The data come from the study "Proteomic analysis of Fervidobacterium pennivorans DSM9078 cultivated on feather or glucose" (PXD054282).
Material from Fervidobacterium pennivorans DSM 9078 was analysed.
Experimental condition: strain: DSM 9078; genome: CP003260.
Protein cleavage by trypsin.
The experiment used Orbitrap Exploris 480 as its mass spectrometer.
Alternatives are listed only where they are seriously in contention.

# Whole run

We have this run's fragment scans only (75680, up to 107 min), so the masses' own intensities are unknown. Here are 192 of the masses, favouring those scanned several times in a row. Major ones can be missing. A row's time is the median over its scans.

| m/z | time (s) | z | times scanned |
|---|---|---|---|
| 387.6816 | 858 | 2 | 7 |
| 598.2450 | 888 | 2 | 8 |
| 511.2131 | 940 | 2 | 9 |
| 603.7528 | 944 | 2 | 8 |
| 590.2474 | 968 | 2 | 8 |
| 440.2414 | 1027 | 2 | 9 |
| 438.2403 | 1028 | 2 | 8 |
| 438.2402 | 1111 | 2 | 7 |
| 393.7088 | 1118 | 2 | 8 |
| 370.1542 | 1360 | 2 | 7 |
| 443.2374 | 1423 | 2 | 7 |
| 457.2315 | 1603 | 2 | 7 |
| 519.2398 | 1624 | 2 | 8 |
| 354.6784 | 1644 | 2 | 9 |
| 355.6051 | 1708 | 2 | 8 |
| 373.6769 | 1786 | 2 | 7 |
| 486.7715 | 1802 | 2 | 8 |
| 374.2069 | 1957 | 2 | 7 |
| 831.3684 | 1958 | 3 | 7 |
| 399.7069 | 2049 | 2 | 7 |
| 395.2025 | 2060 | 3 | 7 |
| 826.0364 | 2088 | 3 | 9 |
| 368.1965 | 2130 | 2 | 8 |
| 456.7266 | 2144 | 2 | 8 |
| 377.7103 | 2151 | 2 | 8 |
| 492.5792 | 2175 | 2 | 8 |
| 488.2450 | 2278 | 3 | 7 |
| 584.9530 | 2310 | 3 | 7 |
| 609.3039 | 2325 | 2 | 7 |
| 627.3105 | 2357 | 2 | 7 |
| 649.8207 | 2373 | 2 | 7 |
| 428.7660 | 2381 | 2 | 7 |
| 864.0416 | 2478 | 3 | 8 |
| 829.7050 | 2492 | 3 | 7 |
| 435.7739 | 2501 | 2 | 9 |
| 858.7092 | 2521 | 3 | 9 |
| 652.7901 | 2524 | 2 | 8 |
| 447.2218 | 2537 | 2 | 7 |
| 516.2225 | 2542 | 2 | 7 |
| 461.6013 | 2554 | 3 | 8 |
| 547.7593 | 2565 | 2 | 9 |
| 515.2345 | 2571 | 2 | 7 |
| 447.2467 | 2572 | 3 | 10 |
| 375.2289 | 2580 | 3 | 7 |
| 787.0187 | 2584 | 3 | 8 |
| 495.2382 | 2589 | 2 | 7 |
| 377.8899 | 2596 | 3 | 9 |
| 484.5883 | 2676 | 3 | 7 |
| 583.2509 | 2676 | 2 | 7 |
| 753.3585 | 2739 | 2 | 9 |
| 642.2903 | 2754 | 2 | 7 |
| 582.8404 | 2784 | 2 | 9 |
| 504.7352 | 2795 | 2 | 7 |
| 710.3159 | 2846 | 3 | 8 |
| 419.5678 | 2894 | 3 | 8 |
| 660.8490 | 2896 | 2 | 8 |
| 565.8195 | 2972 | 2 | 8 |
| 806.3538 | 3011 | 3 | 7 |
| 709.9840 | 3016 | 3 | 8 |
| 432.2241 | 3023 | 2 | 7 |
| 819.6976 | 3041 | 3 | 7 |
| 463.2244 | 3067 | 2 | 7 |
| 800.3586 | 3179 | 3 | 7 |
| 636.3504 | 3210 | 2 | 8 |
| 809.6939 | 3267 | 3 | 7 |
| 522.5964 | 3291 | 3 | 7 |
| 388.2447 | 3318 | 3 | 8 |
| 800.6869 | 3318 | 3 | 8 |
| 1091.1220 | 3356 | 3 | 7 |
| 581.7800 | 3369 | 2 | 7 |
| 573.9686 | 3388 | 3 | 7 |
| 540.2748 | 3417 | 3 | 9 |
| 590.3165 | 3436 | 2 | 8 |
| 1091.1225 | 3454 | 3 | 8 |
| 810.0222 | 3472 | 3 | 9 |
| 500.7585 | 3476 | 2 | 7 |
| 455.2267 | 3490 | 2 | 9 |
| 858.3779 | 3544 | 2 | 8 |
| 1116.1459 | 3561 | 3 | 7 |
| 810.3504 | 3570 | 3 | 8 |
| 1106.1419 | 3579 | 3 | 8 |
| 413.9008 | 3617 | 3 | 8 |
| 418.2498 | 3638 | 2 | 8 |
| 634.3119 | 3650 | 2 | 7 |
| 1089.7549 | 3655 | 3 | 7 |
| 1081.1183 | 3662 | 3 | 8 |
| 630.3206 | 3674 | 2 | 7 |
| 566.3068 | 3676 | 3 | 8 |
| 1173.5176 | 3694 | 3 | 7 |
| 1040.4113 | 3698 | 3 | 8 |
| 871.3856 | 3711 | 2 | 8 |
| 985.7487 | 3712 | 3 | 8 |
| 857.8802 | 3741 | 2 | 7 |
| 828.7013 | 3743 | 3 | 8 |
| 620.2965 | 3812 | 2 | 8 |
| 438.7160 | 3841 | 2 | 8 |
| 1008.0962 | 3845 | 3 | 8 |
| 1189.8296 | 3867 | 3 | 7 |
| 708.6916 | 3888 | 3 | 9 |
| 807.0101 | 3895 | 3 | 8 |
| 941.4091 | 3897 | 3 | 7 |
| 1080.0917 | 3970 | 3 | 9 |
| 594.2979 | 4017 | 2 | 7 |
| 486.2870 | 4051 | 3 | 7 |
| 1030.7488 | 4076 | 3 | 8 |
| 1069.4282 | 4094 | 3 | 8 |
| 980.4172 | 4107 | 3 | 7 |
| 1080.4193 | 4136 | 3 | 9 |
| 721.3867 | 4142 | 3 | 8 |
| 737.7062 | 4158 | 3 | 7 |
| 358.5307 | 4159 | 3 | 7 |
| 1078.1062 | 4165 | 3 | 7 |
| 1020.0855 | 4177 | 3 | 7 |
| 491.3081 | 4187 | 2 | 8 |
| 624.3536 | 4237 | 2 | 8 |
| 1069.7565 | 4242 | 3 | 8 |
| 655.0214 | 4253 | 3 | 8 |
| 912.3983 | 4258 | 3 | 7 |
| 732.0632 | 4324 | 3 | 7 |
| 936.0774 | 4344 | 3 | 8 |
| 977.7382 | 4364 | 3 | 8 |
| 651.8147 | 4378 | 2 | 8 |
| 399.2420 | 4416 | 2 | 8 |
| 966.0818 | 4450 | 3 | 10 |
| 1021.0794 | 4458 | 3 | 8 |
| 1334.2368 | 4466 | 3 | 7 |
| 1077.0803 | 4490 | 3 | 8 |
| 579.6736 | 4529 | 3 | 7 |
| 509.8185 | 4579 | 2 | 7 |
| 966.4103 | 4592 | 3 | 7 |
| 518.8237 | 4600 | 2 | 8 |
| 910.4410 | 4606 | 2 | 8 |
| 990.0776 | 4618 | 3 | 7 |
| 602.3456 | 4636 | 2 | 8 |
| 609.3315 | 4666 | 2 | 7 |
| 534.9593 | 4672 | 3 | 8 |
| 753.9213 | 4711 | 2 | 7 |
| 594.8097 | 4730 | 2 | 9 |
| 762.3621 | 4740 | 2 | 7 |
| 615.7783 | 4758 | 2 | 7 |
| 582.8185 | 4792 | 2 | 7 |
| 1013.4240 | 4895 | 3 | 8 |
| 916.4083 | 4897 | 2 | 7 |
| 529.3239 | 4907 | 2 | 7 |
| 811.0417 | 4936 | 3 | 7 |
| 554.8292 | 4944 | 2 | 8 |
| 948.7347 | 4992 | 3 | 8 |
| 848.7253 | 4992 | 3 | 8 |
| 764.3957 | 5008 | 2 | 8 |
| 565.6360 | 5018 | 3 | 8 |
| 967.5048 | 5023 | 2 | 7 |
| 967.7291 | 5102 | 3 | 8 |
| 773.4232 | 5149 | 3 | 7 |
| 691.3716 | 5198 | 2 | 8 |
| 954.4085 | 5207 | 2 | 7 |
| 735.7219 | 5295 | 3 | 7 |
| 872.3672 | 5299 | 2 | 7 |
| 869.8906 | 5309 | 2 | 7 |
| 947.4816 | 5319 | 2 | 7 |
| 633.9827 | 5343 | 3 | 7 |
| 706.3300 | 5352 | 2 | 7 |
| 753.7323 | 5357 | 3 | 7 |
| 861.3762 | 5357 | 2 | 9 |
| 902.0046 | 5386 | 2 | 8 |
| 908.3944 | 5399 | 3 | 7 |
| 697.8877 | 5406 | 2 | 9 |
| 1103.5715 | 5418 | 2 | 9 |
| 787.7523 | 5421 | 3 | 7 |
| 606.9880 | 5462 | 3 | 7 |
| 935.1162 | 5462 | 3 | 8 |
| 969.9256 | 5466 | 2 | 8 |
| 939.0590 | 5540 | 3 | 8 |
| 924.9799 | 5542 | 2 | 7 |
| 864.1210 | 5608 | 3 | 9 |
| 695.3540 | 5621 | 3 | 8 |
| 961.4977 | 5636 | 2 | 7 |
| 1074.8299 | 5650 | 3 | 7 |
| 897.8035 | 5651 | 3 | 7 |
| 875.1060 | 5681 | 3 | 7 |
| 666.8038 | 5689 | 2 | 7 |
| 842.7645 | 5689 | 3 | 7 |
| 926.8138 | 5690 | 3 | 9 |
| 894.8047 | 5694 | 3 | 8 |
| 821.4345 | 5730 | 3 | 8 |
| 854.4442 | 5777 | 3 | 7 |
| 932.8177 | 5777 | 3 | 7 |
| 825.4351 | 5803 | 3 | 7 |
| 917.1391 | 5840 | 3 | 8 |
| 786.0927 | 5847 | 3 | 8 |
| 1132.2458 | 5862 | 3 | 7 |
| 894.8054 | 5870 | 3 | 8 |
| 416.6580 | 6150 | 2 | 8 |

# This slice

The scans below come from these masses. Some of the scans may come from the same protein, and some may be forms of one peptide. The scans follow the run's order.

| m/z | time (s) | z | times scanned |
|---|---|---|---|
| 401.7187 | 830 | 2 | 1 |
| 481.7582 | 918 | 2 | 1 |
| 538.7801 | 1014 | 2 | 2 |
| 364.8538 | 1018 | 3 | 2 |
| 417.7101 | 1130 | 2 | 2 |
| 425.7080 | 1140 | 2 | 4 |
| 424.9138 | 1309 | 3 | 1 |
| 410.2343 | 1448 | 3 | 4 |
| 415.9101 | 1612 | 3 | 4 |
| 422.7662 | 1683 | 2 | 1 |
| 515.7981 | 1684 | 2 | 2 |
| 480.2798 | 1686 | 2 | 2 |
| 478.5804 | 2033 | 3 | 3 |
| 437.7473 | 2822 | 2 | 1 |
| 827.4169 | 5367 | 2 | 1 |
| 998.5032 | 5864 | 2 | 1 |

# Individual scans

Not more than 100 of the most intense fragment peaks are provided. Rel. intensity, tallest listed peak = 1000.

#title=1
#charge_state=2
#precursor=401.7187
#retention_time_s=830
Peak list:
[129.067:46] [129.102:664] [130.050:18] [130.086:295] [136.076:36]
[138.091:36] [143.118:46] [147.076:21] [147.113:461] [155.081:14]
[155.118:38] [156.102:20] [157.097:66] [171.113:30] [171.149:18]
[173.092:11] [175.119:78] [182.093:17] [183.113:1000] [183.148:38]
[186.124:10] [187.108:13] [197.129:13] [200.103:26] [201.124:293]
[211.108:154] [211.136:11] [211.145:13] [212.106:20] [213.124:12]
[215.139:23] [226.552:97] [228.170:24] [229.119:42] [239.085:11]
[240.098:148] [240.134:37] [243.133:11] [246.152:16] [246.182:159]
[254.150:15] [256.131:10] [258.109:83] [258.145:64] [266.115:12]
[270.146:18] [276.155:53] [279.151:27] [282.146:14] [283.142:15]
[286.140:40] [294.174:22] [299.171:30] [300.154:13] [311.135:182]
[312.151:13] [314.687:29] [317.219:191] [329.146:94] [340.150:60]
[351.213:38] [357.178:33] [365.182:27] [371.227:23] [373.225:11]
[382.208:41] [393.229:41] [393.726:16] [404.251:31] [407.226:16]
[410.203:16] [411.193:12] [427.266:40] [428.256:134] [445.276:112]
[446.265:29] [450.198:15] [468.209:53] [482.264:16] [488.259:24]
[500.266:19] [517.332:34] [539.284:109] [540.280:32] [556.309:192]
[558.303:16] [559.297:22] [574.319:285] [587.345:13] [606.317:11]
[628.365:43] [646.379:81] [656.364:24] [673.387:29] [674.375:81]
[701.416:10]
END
Call: EVEQAVK
How sure: confident, 99%
Lower-ranked matches: none close
Source protein: ABC-type Fe3+-hydroxamate transport system, periplasmic component (Ferpe_0795, H9UBL8)
Assigned peaks: {"y1": 147.113, "y2": 246.182, "y3": 317.219, "y4": 445.276, "y5": 574.319, "y6": 673.387, "b2": 229.119, "y1-H2O": 129.102, "y1-NH3": 130.086, "y2-H2O": 228.170, "y4-H2O": 427.266, "y5-H2O": 556.309, "y5-NH3 2+": 279.151, "y6-NH3": 656.364, "b2-H2O": 211.108, "b3-H2O": 340.150, "b4-H2O": 468.209, "a2": 201.124, "QAV internal": 299.171, "EQA-H2O internal": 311.135, "EQA internal": 329.146, "VEQ internal": 357.178}

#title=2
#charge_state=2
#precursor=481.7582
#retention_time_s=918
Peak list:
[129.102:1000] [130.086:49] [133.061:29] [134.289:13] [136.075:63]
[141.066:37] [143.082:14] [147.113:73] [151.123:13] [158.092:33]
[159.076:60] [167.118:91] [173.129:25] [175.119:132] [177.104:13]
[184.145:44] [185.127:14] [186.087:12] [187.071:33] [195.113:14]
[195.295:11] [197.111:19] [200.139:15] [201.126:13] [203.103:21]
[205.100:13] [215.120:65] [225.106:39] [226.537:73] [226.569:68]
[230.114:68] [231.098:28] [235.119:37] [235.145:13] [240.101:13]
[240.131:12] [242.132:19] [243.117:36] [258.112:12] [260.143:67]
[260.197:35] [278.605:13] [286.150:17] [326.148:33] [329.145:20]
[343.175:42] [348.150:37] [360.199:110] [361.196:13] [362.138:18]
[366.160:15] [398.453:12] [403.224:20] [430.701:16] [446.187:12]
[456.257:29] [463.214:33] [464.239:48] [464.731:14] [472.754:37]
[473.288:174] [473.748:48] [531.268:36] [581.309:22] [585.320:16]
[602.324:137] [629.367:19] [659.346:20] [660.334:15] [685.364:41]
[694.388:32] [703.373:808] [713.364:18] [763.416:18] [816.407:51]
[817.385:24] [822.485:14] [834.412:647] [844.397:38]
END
Call: KMTEIGQR
How sure: confident, 99%
Lower-ranked matches: none close
Source protein: ABC-type Fe3+-hydroxamate transport system, periplasmic component (Ferpe_0795, H9UBL8)
Assigned peaks: {"y1": 175.119, "y3": 360.199, "y4": 473.288, "y5": 602.324, "y6": 703.373, "y7": 834.412, "b2": 260.143, "b6": 660.334, "y1-NH3": 158.092, "y2-NH3": 286.150, "y4-NH3": 456.257, "y6-H2O": 685.364, "y7-H2O": 816.407, "y7-NH3": 817.385, "b2-H2O": 242.132, "b2-NH3": 243.117, "precursor-H2O 2+": 472.754, "GQ internal": 186.087, "TE-CO internal": 203.103, "TE internal": 231.098, "MTE internal": 362.138}

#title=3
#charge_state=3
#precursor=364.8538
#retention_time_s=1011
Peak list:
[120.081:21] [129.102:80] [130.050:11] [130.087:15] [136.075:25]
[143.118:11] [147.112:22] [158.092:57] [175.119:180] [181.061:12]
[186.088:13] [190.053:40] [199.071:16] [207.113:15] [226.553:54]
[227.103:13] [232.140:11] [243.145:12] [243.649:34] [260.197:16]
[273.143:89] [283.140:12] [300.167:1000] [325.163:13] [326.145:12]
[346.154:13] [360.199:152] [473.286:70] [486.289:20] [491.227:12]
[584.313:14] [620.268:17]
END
Relative to scan 2, this peptide measures about 130.04 Da heavier. The peaks in common include scan 2's y1, y3 and y4.
Call: NKM(+15.99)TEIGQR
How sure: confident, 99%
Lower-ranked matches: none close
Source protein: ABC-type Fe3+-hydroxamate transport system, periplasmic component (Ferpe_0795, H9UBL8)
Assigned peaks: {"y1": 175.119, "y3": 360.199, "y4": 473.286, "b2": 243.145, "b4": 491.227, "b5": 620.268, "y1-NH3": 158.092, "y5-H2O": 584.313}

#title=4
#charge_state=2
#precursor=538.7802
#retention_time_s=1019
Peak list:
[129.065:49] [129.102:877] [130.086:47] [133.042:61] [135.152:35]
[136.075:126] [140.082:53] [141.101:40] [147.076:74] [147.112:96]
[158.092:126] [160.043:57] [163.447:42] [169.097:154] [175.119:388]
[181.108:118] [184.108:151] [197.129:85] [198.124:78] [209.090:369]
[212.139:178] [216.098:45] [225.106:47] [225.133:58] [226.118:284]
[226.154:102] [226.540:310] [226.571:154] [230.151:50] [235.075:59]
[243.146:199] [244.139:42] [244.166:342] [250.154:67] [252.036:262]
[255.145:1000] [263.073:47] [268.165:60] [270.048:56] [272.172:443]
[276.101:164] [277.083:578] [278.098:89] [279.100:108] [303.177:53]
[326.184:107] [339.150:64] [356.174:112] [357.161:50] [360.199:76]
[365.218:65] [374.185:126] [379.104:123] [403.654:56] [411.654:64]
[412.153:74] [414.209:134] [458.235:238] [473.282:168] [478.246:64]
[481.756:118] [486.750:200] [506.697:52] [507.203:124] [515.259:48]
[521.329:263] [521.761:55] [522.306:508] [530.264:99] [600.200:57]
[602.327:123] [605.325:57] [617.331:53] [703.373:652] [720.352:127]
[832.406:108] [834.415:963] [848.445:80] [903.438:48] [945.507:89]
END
Compared with scan 3, the neutral mass is about 15.99 Da lighter. The peaks in common include that scan's b2, y1, y3 and y4.
Call: NKMTEIGQR
How sure: confident, 99%
Lower-ranked matches: none close
Source protein: ABC-type Fe3+-hydroxamate transport system, periplasmic component (Ferpe_0795, H9UBL8)
Assigned peaks: {"y1": 175.119, "y2": 303.177, "y3": 360.199, "y4": 473.282, "y5": 602.327, "y6": 703.373, "y7": 834.415, "y8 2+": 481.756, "b2": 243.146, "b3": 374.185, "y1-NH3": 158.092, "b2-H2O": 225.133, "b2-NH3": 226.118, "b3-H2O": 356.174, "b3-NH3": 357.161, "precursor-NH3 2+": 530.264}

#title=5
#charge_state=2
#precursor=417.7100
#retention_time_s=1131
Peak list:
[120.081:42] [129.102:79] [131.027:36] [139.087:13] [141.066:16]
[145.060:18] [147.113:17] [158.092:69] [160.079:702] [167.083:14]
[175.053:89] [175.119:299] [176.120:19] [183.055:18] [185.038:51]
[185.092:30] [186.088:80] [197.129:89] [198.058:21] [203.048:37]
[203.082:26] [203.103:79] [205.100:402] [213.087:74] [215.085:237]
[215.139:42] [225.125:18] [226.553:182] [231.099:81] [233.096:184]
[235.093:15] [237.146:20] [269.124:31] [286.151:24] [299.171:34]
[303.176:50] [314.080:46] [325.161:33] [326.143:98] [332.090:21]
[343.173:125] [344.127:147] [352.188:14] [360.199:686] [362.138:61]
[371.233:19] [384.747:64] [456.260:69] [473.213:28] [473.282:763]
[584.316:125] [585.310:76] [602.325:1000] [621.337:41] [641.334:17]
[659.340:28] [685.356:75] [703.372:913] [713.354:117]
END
Relative to scan 2, the neutral mass is about 128.10 Da lighter. Shared peaks include scan 2's y1, y3, y4, y5 and y6.
Call: MTEIGQR
How sure: confident, 99%
Lower-ranked matches: none close
Source protein: ABC-type Fe3+-hydroxamate transport system, periplasmic component (Ferpe_0795, H9UBL8)
Assigned peaks: {"y1": 175.119, "y2": 303.176, "y3": 360.199, "y4": 473.282, "y4 2+": 237.146, "y5": 602.325, "y6": 703.372, "y6 2+": 352.188, "b2": 233.096, "b3": 362.138, "y1-NH3": 158.092, "y2-NH3": 286.151, "y3-NH3": 343.173, "y4-NH3": 456.260, "y5-H2O": 584.316, "y6-H2O": 685.356, "b2-H2O": 215.085, "b3-H2O": 344.127, "a2": 205.100, "GQ internal": 186.088, "TE-CO internal": 203.103, "TE-H2O internal": 213.087, "TE internal": 231.099, "IGQ internal": 299.171}

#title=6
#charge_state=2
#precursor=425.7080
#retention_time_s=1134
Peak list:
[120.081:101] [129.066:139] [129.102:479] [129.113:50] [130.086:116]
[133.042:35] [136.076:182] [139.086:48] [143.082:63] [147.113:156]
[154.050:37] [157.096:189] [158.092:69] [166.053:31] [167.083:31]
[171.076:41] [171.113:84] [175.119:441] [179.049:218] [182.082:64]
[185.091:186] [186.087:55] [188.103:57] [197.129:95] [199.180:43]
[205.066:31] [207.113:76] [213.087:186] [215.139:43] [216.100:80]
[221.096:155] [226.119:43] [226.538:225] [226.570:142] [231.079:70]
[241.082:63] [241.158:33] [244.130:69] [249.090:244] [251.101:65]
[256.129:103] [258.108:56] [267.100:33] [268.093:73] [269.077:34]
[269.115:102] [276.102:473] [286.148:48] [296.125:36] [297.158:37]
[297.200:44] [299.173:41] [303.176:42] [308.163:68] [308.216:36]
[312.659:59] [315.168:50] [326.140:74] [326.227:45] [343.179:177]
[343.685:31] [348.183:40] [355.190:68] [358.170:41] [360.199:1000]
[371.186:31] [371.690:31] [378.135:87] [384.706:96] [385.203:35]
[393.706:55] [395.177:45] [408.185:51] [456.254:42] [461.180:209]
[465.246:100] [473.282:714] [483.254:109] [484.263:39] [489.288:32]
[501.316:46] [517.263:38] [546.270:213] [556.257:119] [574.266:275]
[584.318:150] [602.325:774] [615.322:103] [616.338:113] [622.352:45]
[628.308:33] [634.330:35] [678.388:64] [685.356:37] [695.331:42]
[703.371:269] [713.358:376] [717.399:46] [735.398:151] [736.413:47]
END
Relative to scan 5, this peptide measures about 16.00 Da heavier. Shared peaks include scan 5's y1, y2, y3, y4, y5 and y6. Moved by the same mass: that scan's b2 to 249.090, b3 to 378.135.
Call: M(+15.99)TEIGQR
How sure: confident, 99%
Lower-ranked matches: none close
Source protein: ABC-type Fe3+-hydroxamate transport system, periplasmic component (Ferpe_0795, H9UBL8)
Assigned peaks: {"y1": 175.119, "y2": 303.176, "y3": 360.199, "y4": 473.282, "y5": 602.325, "y6": 703.371, "b2": 249.090, "b3": 378.135, "y1-NH3": 158.092, "y2-NH3": 286.148, "y4-NH3": 456.254, "y5-H2O": 584.318, "y6-H2O": 685.356, "b2-CH4SO": 185.091, "b2-H2O": 231.079, "a2": 221.096, "precursor-CH4SO 2+": 393.706, "IGQ internal": 299.173, "Imm-R": 129.113}

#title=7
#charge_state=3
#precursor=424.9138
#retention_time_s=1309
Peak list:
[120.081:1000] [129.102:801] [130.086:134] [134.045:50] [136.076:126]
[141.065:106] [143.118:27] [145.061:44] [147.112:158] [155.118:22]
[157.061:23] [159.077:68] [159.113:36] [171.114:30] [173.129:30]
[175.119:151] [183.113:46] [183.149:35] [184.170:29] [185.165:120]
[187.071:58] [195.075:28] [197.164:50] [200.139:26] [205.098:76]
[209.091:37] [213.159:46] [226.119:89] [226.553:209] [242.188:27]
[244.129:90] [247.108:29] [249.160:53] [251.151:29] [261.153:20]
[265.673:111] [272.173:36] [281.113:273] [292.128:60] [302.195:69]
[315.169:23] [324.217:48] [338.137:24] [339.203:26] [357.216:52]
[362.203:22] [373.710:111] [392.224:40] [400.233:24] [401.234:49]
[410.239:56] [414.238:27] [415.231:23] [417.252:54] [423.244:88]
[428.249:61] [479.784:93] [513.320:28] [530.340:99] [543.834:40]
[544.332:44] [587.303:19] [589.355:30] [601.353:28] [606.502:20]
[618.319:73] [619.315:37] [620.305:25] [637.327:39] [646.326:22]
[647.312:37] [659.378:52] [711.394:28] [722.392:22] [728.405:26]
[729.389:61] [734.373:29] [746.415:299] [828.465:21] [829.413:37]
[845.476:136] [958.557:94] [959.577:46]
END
Call: ADKLVSELRNK
How sure: confident, 99%
Lower-ranked matches: none close
Source protein: ABC-type Fe3+-hydroxamate transport system, periplasmic component (Ferpe_0795, H9UBL8)
Assigned peaks: {"y1": 147.112, "y2": 261.153, "y3": 417.252, "y4": 530.340, "y4 2+": 265.673, "y5": 659.378, "y6": 746.415, "y6 2+": 373.710, "y7": 845.476, "y7 2+": 423.244, "y8": 958.557, "y8 2+": 479.784, "y9 2+": 543.834, "y10 2+": 601.353, "y10 3+": 401.234, "b2": 187.071, "b3": 315.169, "b4": 428.249, "y1-H2O": 129.102, "y1-NH3": 130.086, "y2-NH3": 244.129, "y3-NH3": 400.233, "y4-NH3": 513.320, "y6-H2O": 728.405, "y6-NH3": 729.389, "y7-NH3": 828.465, "y7-H2O 2+": 414.238, "b4-H2O": 410.239, "a2": 159.077, "y9 2+ 13C": 544.332}

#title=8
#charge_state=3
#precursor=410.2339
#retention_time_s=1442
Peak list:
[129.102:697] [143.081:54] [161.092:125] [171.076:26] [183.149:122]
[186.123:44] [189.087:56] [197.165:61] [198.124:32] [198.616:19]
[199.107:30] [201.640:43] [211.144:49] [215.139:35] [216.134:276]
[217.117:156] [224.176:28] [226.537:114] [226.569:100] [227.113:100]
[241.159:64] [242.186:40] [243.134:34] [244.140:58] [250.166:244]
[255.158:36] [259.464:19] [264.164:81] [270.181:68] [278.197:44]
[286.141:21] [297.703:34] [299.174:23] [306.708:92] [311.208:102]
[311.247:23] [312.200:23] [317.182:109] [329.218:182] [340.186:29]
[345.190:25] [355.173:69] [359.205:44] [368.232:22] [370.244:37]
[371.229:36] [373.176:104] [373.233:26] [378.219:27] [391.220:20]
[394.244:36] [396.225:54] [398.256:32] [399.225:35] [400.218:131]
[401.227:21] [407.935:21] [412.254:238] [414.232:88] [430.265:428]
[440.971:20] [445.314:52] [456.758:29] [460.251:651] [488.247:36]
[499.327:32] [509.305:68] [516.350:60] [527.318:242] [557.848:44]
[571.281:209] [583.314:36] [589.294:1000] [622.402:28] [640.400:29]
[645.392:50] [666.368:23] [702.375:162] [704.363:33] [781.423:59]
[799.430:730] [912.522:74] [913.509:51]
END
Call: TSKIPLESRPT
How sure: confident, 99%
Lower-ranked matches: none close
Source protein: ABC-type Fe3+-hydroxamate transport system, periplasmic component (Ferpe_0795, H9UBL8)
Assigned peaks: {"y2": 217.117, "y4": 460.251, "y5": 589.294, "y6": 702.375, "y7": 799.430, "y7 2+": 400.218, "y8": 912.522, "y8 2+": 456.758, "b2": 189.087, "b3": 317.182, "b4": 430.265, "b5": 527.318, "b5 2+": 264.164, "b6": 640.400, "y2-H2O": 199.107, "y5-H2O": 571.281, "y5-H2O 2+": 286.141, "y7-H2O": 781.423, "b2-H2O": 171.076, "b3-H2O": 299.174, "b4-H2O": 412.254, "b5-H2O": 509.305, "b5-H2O 2+": 255.158, "a2": 161.092, "a5": 499.327, "IP-CO internal": 183.149, "SK-H2O internal": 198.124, "IP internal": 211.144, "LE-CO internal": 215.139, "SK internal": 216.134, "KI internal": 242.186, "LE internal": 243.134, "SR internal": 244.140, "SKI-H2O internal": 311.208, "SKI internal": 329.218, "PLE internal": 340.186}

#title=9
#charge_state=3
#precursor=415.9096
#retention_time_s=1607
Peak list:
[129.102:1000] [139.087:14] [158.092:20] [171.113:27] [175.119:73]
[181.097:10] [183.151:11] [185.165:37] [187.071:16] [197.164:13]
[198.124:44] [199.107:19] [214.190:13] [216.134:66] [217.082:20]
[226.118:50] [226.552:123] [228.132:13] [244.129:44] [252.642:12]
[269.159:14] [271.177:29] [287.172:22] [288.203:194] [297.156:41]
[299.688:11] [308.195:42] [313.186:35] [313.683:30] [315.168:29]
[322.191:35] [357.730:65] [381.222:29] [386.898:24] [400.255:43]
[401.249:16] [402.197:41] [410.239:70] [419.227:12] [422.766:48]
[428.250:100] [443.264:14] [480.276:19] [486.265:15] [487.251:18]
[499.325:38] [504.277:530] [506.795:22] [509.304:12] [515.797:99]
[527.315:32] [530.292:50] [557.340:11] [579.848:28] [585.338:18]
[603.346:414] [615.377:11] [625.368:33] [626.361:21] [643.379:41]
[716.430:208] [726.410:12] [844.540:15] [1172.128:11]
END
Call: SKADKLVSELR
How sure: confident, 99%
Lower-ranked matches: none close
Source protein: ABC-type Fe3+-hydroxamate transport system, periplasmic component (Ferpe_0795, H9UBL8)
Assigned peaks: {"y1": 175.119, "y2": 288.203, "y4": 504.277, "y4 2+": 252.642, "y5": 603.346, "y6": 716.430, "y7 2+": 422.766, "y8 2+": 480.276, "y9 2+": 515.797, "y10 2+": 579.848, "y10 3+": 386.898, "b2": 216.134, "b3": 287.172, "b4": 402.197, "b5": 530.292, "b6": 643.379, "b6 2+": 322.191, "y1-NH3": 158.092, "y2-NH3": 271.177, "y4-H2O": 486.265, "y4-NH3": 487.251, "y4-NH3 2+": 244.129, "y5-H2O": 585.338, "y9-H2O 2+": 506.795, "b2-H2O": 198.124, "b2-NH3": 199.107, "b3-H2O": 269.159, "b6-H2O": 625.368, "b6-H2O 2+": 313.186, "b6-NH3 2+": 313.683, "a6": 615.377, "precursor-NH3 3+": 410.239, "AD internal": 187.071, "SE internal": 217.082, "KAD internal": 315.168, "ADKL internal": 428.250, "KADK internal": 443.264}

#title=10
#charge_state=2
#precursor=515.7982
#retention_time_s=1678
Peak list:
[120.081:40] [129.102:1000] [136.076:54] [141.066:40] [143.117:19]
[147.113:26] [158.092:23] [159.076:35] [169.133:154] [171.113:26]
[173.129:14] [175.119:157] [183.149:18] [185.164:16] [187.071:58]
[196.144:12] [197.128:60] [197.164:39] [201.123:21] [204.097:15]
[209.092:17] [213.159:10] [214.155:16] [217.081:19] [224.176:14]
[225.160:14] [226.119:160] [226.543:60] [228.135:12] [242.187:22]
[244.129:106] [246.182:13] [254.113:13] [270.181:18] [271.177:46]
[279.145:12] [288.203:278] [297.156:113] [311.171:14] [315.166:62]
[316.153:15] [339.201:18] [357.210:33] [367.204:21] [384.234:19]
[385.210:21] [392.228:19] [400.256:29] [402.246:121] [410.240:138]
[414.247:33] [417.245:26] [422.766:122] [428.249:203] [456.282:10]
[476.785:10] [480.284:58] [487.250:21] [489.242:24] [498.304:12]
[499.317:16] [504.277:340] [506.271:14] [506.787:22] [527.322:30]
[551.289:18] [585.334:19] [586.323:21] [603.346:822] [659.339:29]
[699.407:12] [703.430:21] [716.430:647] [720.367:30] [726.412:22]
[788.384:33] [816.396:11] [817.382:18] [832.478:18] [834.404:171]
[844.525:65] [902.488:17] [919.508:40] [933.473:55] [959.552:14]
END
Call: ADKLVSELR
How sure: possible, 50%
Lower-ranked matches: ADKIVSELR (possible, 50%)
Source protein: ABC-type Fe3+-hydroxamate transport system, periplasmic component (Ferpe_0795, H9UBL8)
Assigned peaks (first sequence): {"y1": 175.119, "y2": 288.203, "y3": 417.245, "y4": 504.277, "y5": 603.346, "y6": 716.430, "y7": 844.525, "y7 2+": 422.766, "y8": 959.552, "y8 2+": 480.284, "b2": 187.071, "b3": 315.166, "b4": 428.249, "b5": 527.322, "y1-NH3": 158.092, "y2-NH3": 271.177, "y4-NH3": 487.250, "y4-NH3 2+": 244.129, "y5-H2O": 585.334, "y5-NH3": 586.323, "y6-NH3": 699.407, "b3-H2O": 297.156, "b4-H2O": 410.240, "a2": 159.076, "a4": 400.256, "precursor-H2O 2+": 506.787, "LV-CO internal": 185.164, "LV internal": 213.159, "SE internal": 217.081, "KL internal": 242.187, "DKLV internal": 456.282}

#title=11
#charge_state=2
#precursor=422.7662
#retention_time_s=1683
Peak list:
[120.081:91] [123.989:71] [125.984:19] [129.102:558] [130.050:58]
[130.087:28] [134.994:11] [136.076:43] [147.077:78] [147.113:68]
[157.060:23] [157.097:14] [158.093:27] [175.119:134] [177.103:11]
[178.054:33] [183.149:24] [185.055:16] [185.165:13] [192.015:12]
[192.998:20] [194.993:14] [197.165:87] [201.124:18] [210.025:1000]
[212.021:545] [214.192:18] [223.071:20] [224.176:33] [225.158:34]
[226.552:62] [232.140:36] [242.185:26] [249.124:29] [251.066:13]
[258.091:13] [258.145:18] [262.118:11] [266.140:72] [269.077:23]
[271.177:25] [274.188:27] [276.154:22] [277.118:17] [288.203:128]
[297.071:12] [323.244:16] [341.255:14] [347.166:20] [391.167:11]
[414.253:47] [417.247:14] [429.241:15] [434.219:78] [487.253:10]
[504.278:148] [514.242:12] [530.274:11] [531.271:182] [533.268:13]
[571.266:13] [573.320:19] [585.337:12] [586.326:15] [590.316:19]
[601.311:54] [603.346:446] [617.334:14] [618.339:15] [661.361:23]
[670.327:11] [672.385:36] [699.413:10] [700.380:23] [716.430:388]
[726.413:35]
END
Call: KLVSELR
How sure: possible, 50%
Lower-ranked matches: KIVSELR (possible, 50%)
Source protein: ABC-type Fe3+-hydroxamate transport system, periplasmic component (Ferpe_0795, H9UBL8)
Assigned peaks (first sequence): {"y1": 175.119, "y2": 288.203, "y3": 417.247, "y4": 504.278, "y5": 603.346, "y6": 716.430, "b2": 242.185, "b3": 341.255, "y1-NH3": 158.093, "y2-NH3": 271.177, "y4-NH3": 487.253, "y5-H2O": 585.337, "b2-H2O": 224.176, "b2-NH3": 225.158, "b3-H2O": 323.244, "a2": 214.192, "precursor-NH3 2+": 414.253}

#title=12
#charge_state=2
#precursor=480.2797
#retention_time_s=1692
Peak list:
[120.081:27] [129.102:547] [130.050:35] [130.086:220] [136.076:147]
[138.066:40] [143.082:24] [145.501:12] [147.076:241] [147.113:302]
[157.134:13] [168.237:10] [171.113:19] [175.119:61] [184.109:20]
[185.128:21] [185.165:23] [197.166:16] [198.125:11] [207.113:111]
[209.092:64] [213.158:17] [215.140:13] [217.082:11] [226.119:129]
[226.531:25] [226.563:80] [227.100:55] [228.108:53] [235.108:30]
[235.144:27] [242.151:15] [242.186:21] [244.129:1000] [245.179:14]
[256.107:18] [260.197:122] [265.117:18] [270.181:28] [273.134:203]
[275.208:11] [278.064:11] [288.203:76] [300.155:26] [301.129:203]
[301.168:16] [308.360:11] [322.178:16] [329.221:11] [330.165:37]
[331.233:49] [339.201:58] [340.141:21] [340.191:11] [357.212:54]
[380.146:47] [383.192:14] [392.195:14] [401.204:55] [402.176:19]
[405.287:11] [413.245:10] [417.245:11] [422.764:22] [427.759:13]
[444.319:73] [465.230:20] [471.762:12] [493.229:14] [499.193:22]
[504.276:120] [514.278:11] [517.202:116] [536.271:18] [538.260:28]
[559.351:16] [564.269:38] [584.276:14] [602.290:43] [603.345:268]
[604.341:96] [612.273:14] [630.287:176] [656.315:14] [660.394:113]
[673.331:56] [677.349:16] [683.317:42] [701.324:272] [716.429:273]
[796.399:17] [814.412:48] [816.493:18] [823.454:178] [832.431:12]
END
Call: DKLVSELR
How sure: possible, 50%
Lower-ranked matches: DKIVSELR (possible, 50%)
Source protein: ABC-type Fe3+-hydroxamate transport system, periplasmic component (Ferpe_0795, H9UBL8)
Assigned peaks (first sequence): {"y1": 175.119, "y2": 288.203, "y3": 417.245, "y4": 504.276, "y5": 603.345, "y6": 716.429, "y7 2+": 422.764, "b2": 244.129, "b3": 357.212, "b2-H2O": 226.119, "b2-NH3": 227.100, "b3-H2O": 339.201, "a3": 329.221, "precursor-NH3 2+": 471.762, "SEL internal": 330.165}

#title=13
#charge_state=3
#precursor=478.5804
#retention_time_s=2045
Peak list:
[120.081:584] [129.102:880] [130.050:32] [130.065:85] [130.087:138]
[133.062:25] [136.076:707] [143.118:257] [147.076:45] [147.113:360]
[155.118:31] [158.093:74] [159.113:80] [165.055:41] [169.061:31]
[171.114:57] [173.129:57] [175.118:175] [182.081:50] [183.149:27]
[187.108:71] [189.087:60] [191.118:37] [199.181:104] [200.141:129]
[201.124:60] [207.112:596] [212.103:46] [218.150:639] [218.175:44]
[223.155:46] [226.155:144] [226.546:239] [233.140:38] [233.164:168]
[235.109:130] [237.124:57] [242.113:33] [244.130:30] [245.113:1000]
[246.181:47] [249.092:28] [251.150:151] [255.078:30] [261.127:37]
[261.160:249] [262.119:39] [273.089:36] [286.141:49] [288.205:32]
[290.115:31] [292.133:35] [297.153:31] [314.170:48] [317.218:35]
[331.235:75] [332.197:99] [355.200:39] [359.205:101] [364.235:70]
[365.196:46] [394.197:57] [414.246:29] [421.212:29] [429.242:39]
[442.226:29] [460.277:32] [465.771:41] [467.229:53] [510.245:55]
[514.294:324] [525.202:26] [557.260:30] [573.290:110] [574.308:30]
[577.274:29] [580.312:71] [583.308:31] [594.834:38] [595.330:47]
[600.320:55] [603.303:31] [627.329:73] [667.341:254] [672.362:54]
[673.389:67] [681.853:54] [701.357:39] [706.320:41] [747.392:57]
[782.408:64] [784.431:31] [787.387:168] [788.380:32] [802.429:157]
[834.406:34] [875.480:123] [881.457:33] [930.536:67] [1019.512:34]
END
Relative to scan 1, the neutral mass is about 631.30 Da heavier. Recurring here: scan 1's y1, y2, y3 and y6.
Call: AYGDPKEVEQAVK
How sure: confident, 99%
Lower-ranked matches: none close
Source protein: ABC-type Fe3+-hydroxamate transport system, periplasmic component (Ferpe_0795, H9UBL8)
Assigned peaks: {"y1": 147.113, "y2": 246.181, "y3": 317.218, "y3 2+": 159.113, "y6": 673.389, "y7": 802.429, "y8": 930.536, "y8 2+": 465.771, "y9 2+": 514.294, "y11 2+": 600.320, "y12 2+": 681.853, "b2": 235.109, "b3": 292.133, "y1-H2O": 129.102, "y1-NH3": 130.087, "y7-H2O": 784.431, "a2": 207.112, "PKE internal": 355.200, "PKEVE internal": 583.308, "Imm-Y": 136.076}

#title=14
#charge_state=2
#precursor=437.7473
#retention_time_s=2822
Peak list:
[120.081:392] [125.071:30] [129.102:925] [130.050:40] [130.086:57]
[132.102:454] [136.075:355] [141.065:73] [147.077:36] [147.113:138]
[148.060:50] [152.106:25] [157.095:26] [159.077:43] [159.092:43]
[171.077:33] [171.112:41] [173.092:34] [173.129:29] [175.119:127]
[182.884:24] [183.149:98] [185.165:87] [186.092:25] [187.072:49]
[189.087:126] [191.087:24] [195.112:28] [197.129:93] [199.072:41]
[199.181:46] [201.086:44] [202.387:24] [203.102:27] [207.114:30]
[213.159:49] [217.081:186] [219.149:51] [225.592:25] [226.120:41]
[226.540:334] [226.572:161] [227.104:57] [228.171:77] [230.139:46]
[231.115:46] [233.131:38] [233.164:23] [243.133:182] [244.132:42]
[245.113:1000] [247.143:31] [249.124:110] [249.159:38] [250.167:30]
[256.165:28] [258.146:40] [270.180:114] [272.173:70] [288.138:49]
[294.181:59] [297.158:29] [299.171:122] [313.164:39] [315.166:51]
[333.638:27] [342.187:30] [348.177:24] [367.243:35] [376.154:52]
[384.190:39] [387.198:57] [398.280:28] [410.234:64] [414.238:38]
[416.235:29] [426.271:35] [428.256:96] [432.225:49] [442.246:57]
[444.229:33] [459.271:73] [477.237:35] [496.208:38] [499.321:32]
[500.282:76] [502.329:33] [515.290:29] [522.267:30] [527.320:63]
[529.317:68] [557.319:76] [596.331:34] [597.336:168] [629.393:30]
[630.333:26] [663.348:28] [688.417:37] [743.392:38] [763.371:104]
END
Call: ADKLVSEL
How sure: possible, 45%
Lower-ranked matches: ADKIVSEL (possible, 45%)
Source protein: ABC-type Fe3+-hydroxamate transport system, periplasmic component (Ferpe_0795, H9UBL8)
Assigned peaks (first sequence): {"y1": 132.102, "y3": 348.177, "y6": 688.417, "b2": 187.072, "b3": 315.166, "b4": 428.256, "b5": 527.320, "b7": 743.392, "y2-H2O": 243.133, "b3-H2O": 297.158, "b4-H2O": 410.234, "b6-H2O": 596.331, "b6-NH3 2+": 299.171, "a2": 159.077, "a5": 499.321}

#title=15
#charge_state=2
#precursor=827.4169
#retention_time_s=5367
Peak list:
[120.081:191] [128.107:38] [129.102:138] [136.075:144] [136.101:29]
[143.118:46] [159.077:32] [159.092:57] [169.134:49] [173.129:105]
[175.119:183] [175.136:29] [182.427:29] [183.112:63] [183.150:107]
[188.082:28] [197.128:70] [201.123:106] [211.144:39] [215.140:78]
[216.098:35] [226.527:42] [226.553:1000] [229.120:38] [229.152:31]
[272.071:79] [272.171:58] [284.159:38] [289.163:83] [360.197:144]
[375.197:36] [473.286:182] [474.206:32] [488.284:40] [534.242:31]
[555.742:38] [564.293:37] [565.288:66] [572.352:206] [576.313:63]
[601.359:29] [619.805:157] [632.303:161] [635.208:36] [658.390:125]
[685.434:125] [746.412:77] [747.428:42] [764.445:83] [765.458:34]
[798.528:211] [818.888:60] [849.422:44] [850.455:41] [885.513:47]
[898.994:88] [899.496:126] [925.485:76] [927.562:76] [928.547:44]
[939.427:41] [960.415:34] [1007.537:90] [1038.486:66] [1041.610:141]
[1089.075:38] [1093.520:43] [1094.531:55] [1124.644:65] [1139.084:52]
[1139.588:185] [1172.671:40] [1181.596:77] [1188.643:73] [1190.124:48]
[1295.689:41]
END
Call: GTGSYM(+15.99)NELIVIAGGR
How sure: confident, 99%
Lower-ranked matches: none close
Source protein: ABC-type Fe3+-hydroxamate transport system, periplasmic component (Ferpe_0795, H9UBL8)
Assigned peaks: {"y1": 175.119, "y3": 289.163, "y4": 360.197, "y5": 473.286, "y6": 572.352, "y7": 685.434, "y8": 798.528, "y9": 927.562, "y10": 1041.610, "y11": 1188.643, "b2": 159.077, "b3": 216.098, "y11-CH4SO": 1124.644, "Imm-Y": 136.075}

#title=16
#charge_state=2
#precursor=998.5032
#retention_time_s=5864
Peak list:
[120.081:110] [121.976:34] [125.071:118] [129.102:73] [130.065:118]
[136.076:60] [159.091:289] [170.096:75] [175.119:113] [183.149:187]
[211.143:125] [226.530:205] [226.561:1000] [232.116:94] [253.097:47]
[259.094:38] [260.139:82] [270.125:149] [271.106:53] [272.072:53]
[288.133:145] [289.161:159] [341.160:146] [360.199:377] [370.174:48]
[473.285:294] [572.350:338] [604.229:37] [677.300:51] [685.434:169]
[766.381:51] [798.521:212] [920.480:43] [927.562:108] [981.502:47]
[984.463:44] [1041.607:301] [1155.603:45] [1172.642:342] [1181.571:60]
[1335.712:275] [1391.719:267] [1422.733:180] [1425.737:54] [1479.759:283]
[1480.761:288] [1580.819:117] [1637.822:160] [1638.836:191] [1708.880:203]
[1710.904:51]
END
Compared with scan 15, the neutral mass is about 342.17 Da heavier. The peaks in common include that scan's y3, y4, y5, y6, y7, y8, y9 and y10.
Call: WTAGTGSYMNELIVIAGGR
How sure: confident, 99%
Lower-ranked matches: none close
Source protein: ABC-type Fe3+-hydroxamate transport system, periplasmic component (Ferpe_0795, H9UBL8)
Assigned peaks: {"y1": 175.119, "y3": 289.161, "y4": 360.199, "y5": 473.285, "y6": 572.350, "y7": 685.434, "y8": 798.521, "y9": 927.562, "y10": 1041.607, "y11": 1172.642, "y12": 1335.712, "y13": 1422.733, "y14": 1479.759, "y15": 1580.819, "y16": 1637.822, "y17": 1708.880, "b2": 288.133, "y11-NH3": 1155.603, "b2-H2O": 270.125, "b3-H2O": 341.160, "a2": 260.139, "Imm-Y": 136.076, "Imm-W": 159.091, "y14 13C": 1480.761, "y16 13C": 1638.836}

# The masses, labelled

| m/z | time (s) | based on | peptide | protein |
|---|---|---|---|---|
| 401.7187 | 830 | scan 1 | EVEQAVK | ABC-type Fe3+-hydroxamate transport system, periplasmic component (H9UBL8) |
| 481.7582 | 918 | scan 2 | KMTEIGQR | ABC-type Fe3+-hydroxamate transport system, periplasmic component (H9UBL8) |
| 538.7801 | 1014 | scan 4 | NKMTEIGQR | ABC-type Fe3+-hydroxamate transport system, periplasmic component (H9UBL8) |
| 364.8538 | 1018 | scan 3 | NKM(+15.99)TEIGQR | ABC-type Fe3+-hydroxamate transport system, periplasmic component (H9UBL8) |
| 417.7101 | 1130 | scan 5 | MTEIGQR | ABC-type Fe3+-hydroxamate transport system, periplasmic component (H9UBL8) |
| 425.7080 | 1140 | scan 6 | M(+15.99)TEIGQR | ABC-type Fe3+-hydroxamate transport system, periplasmic component (H9UBL8) |
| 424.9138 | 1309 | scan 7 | ADKLVSELRNK | ABC-type Fe3+-hydroxamate transport system, periplasmic component (H9UBL8) |
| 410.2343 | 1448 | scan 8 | TSKIPLESRPT | ABC-type Fe3+-hydroxamate transport system, periplasmic component (H9UBL8) |
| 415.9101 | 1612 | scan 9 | SKADKLVSELR | ABC-type Fe3+-hydroxamate transport system, periplasmic component (H9UBL8) |
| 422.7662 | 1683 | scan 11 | KLVSELR (I or L uncertain) | ABC-type Fe3+-hydroxamate transport system, periplasmic component (H9UBL8) |
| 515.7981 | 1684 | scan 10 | ADKLVSELR (I or L uncertain) | ABC-type Fe3+-hydroxamate transport system, periplasmic component (H9UBL8) |
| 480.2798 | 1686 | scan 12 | DKLVSELR (I or L uncertain) | ABC-type Fe3+-hydroxamate transport system, periplasmic component (H9UBL8) |
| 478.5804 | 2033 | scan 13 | AYGDPKEVEQAVK | ABC-type Fe3+-hydroxamate transport system, periplasmic component (H9UBL8) |
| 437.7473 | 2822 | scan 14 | ADKLVSEL (I or L uncertain) | ABC-type Fe3+-hydroxamate transport system, periplasmic component (H9UBL8) |
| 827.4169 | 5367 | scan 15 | GTGSYM(+15.99)NELIVIAGGR | ABC-type Fe3+-hydroxamate transport system, periplasmic component (H9UBL8) |
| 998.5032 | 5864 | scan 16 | WTAGTGSYMNELIVIAGGR | ABC-type Fe3+-hydroxamate transport system, periplasmic component (H9UBL8) |

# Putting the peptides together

- Scans 1, 2, 3, 4, 5, 6, 7, 8, 9, 10, 11, 12, 13, 14, 15 and 16: 14 peptides of ABC-type Fe3+-hydroxamate transport system, periplasmic component (Ferpe_0795, H9UBL8). These scans cover residues 148-178, 194-212 and 244-256 of its 302 residues.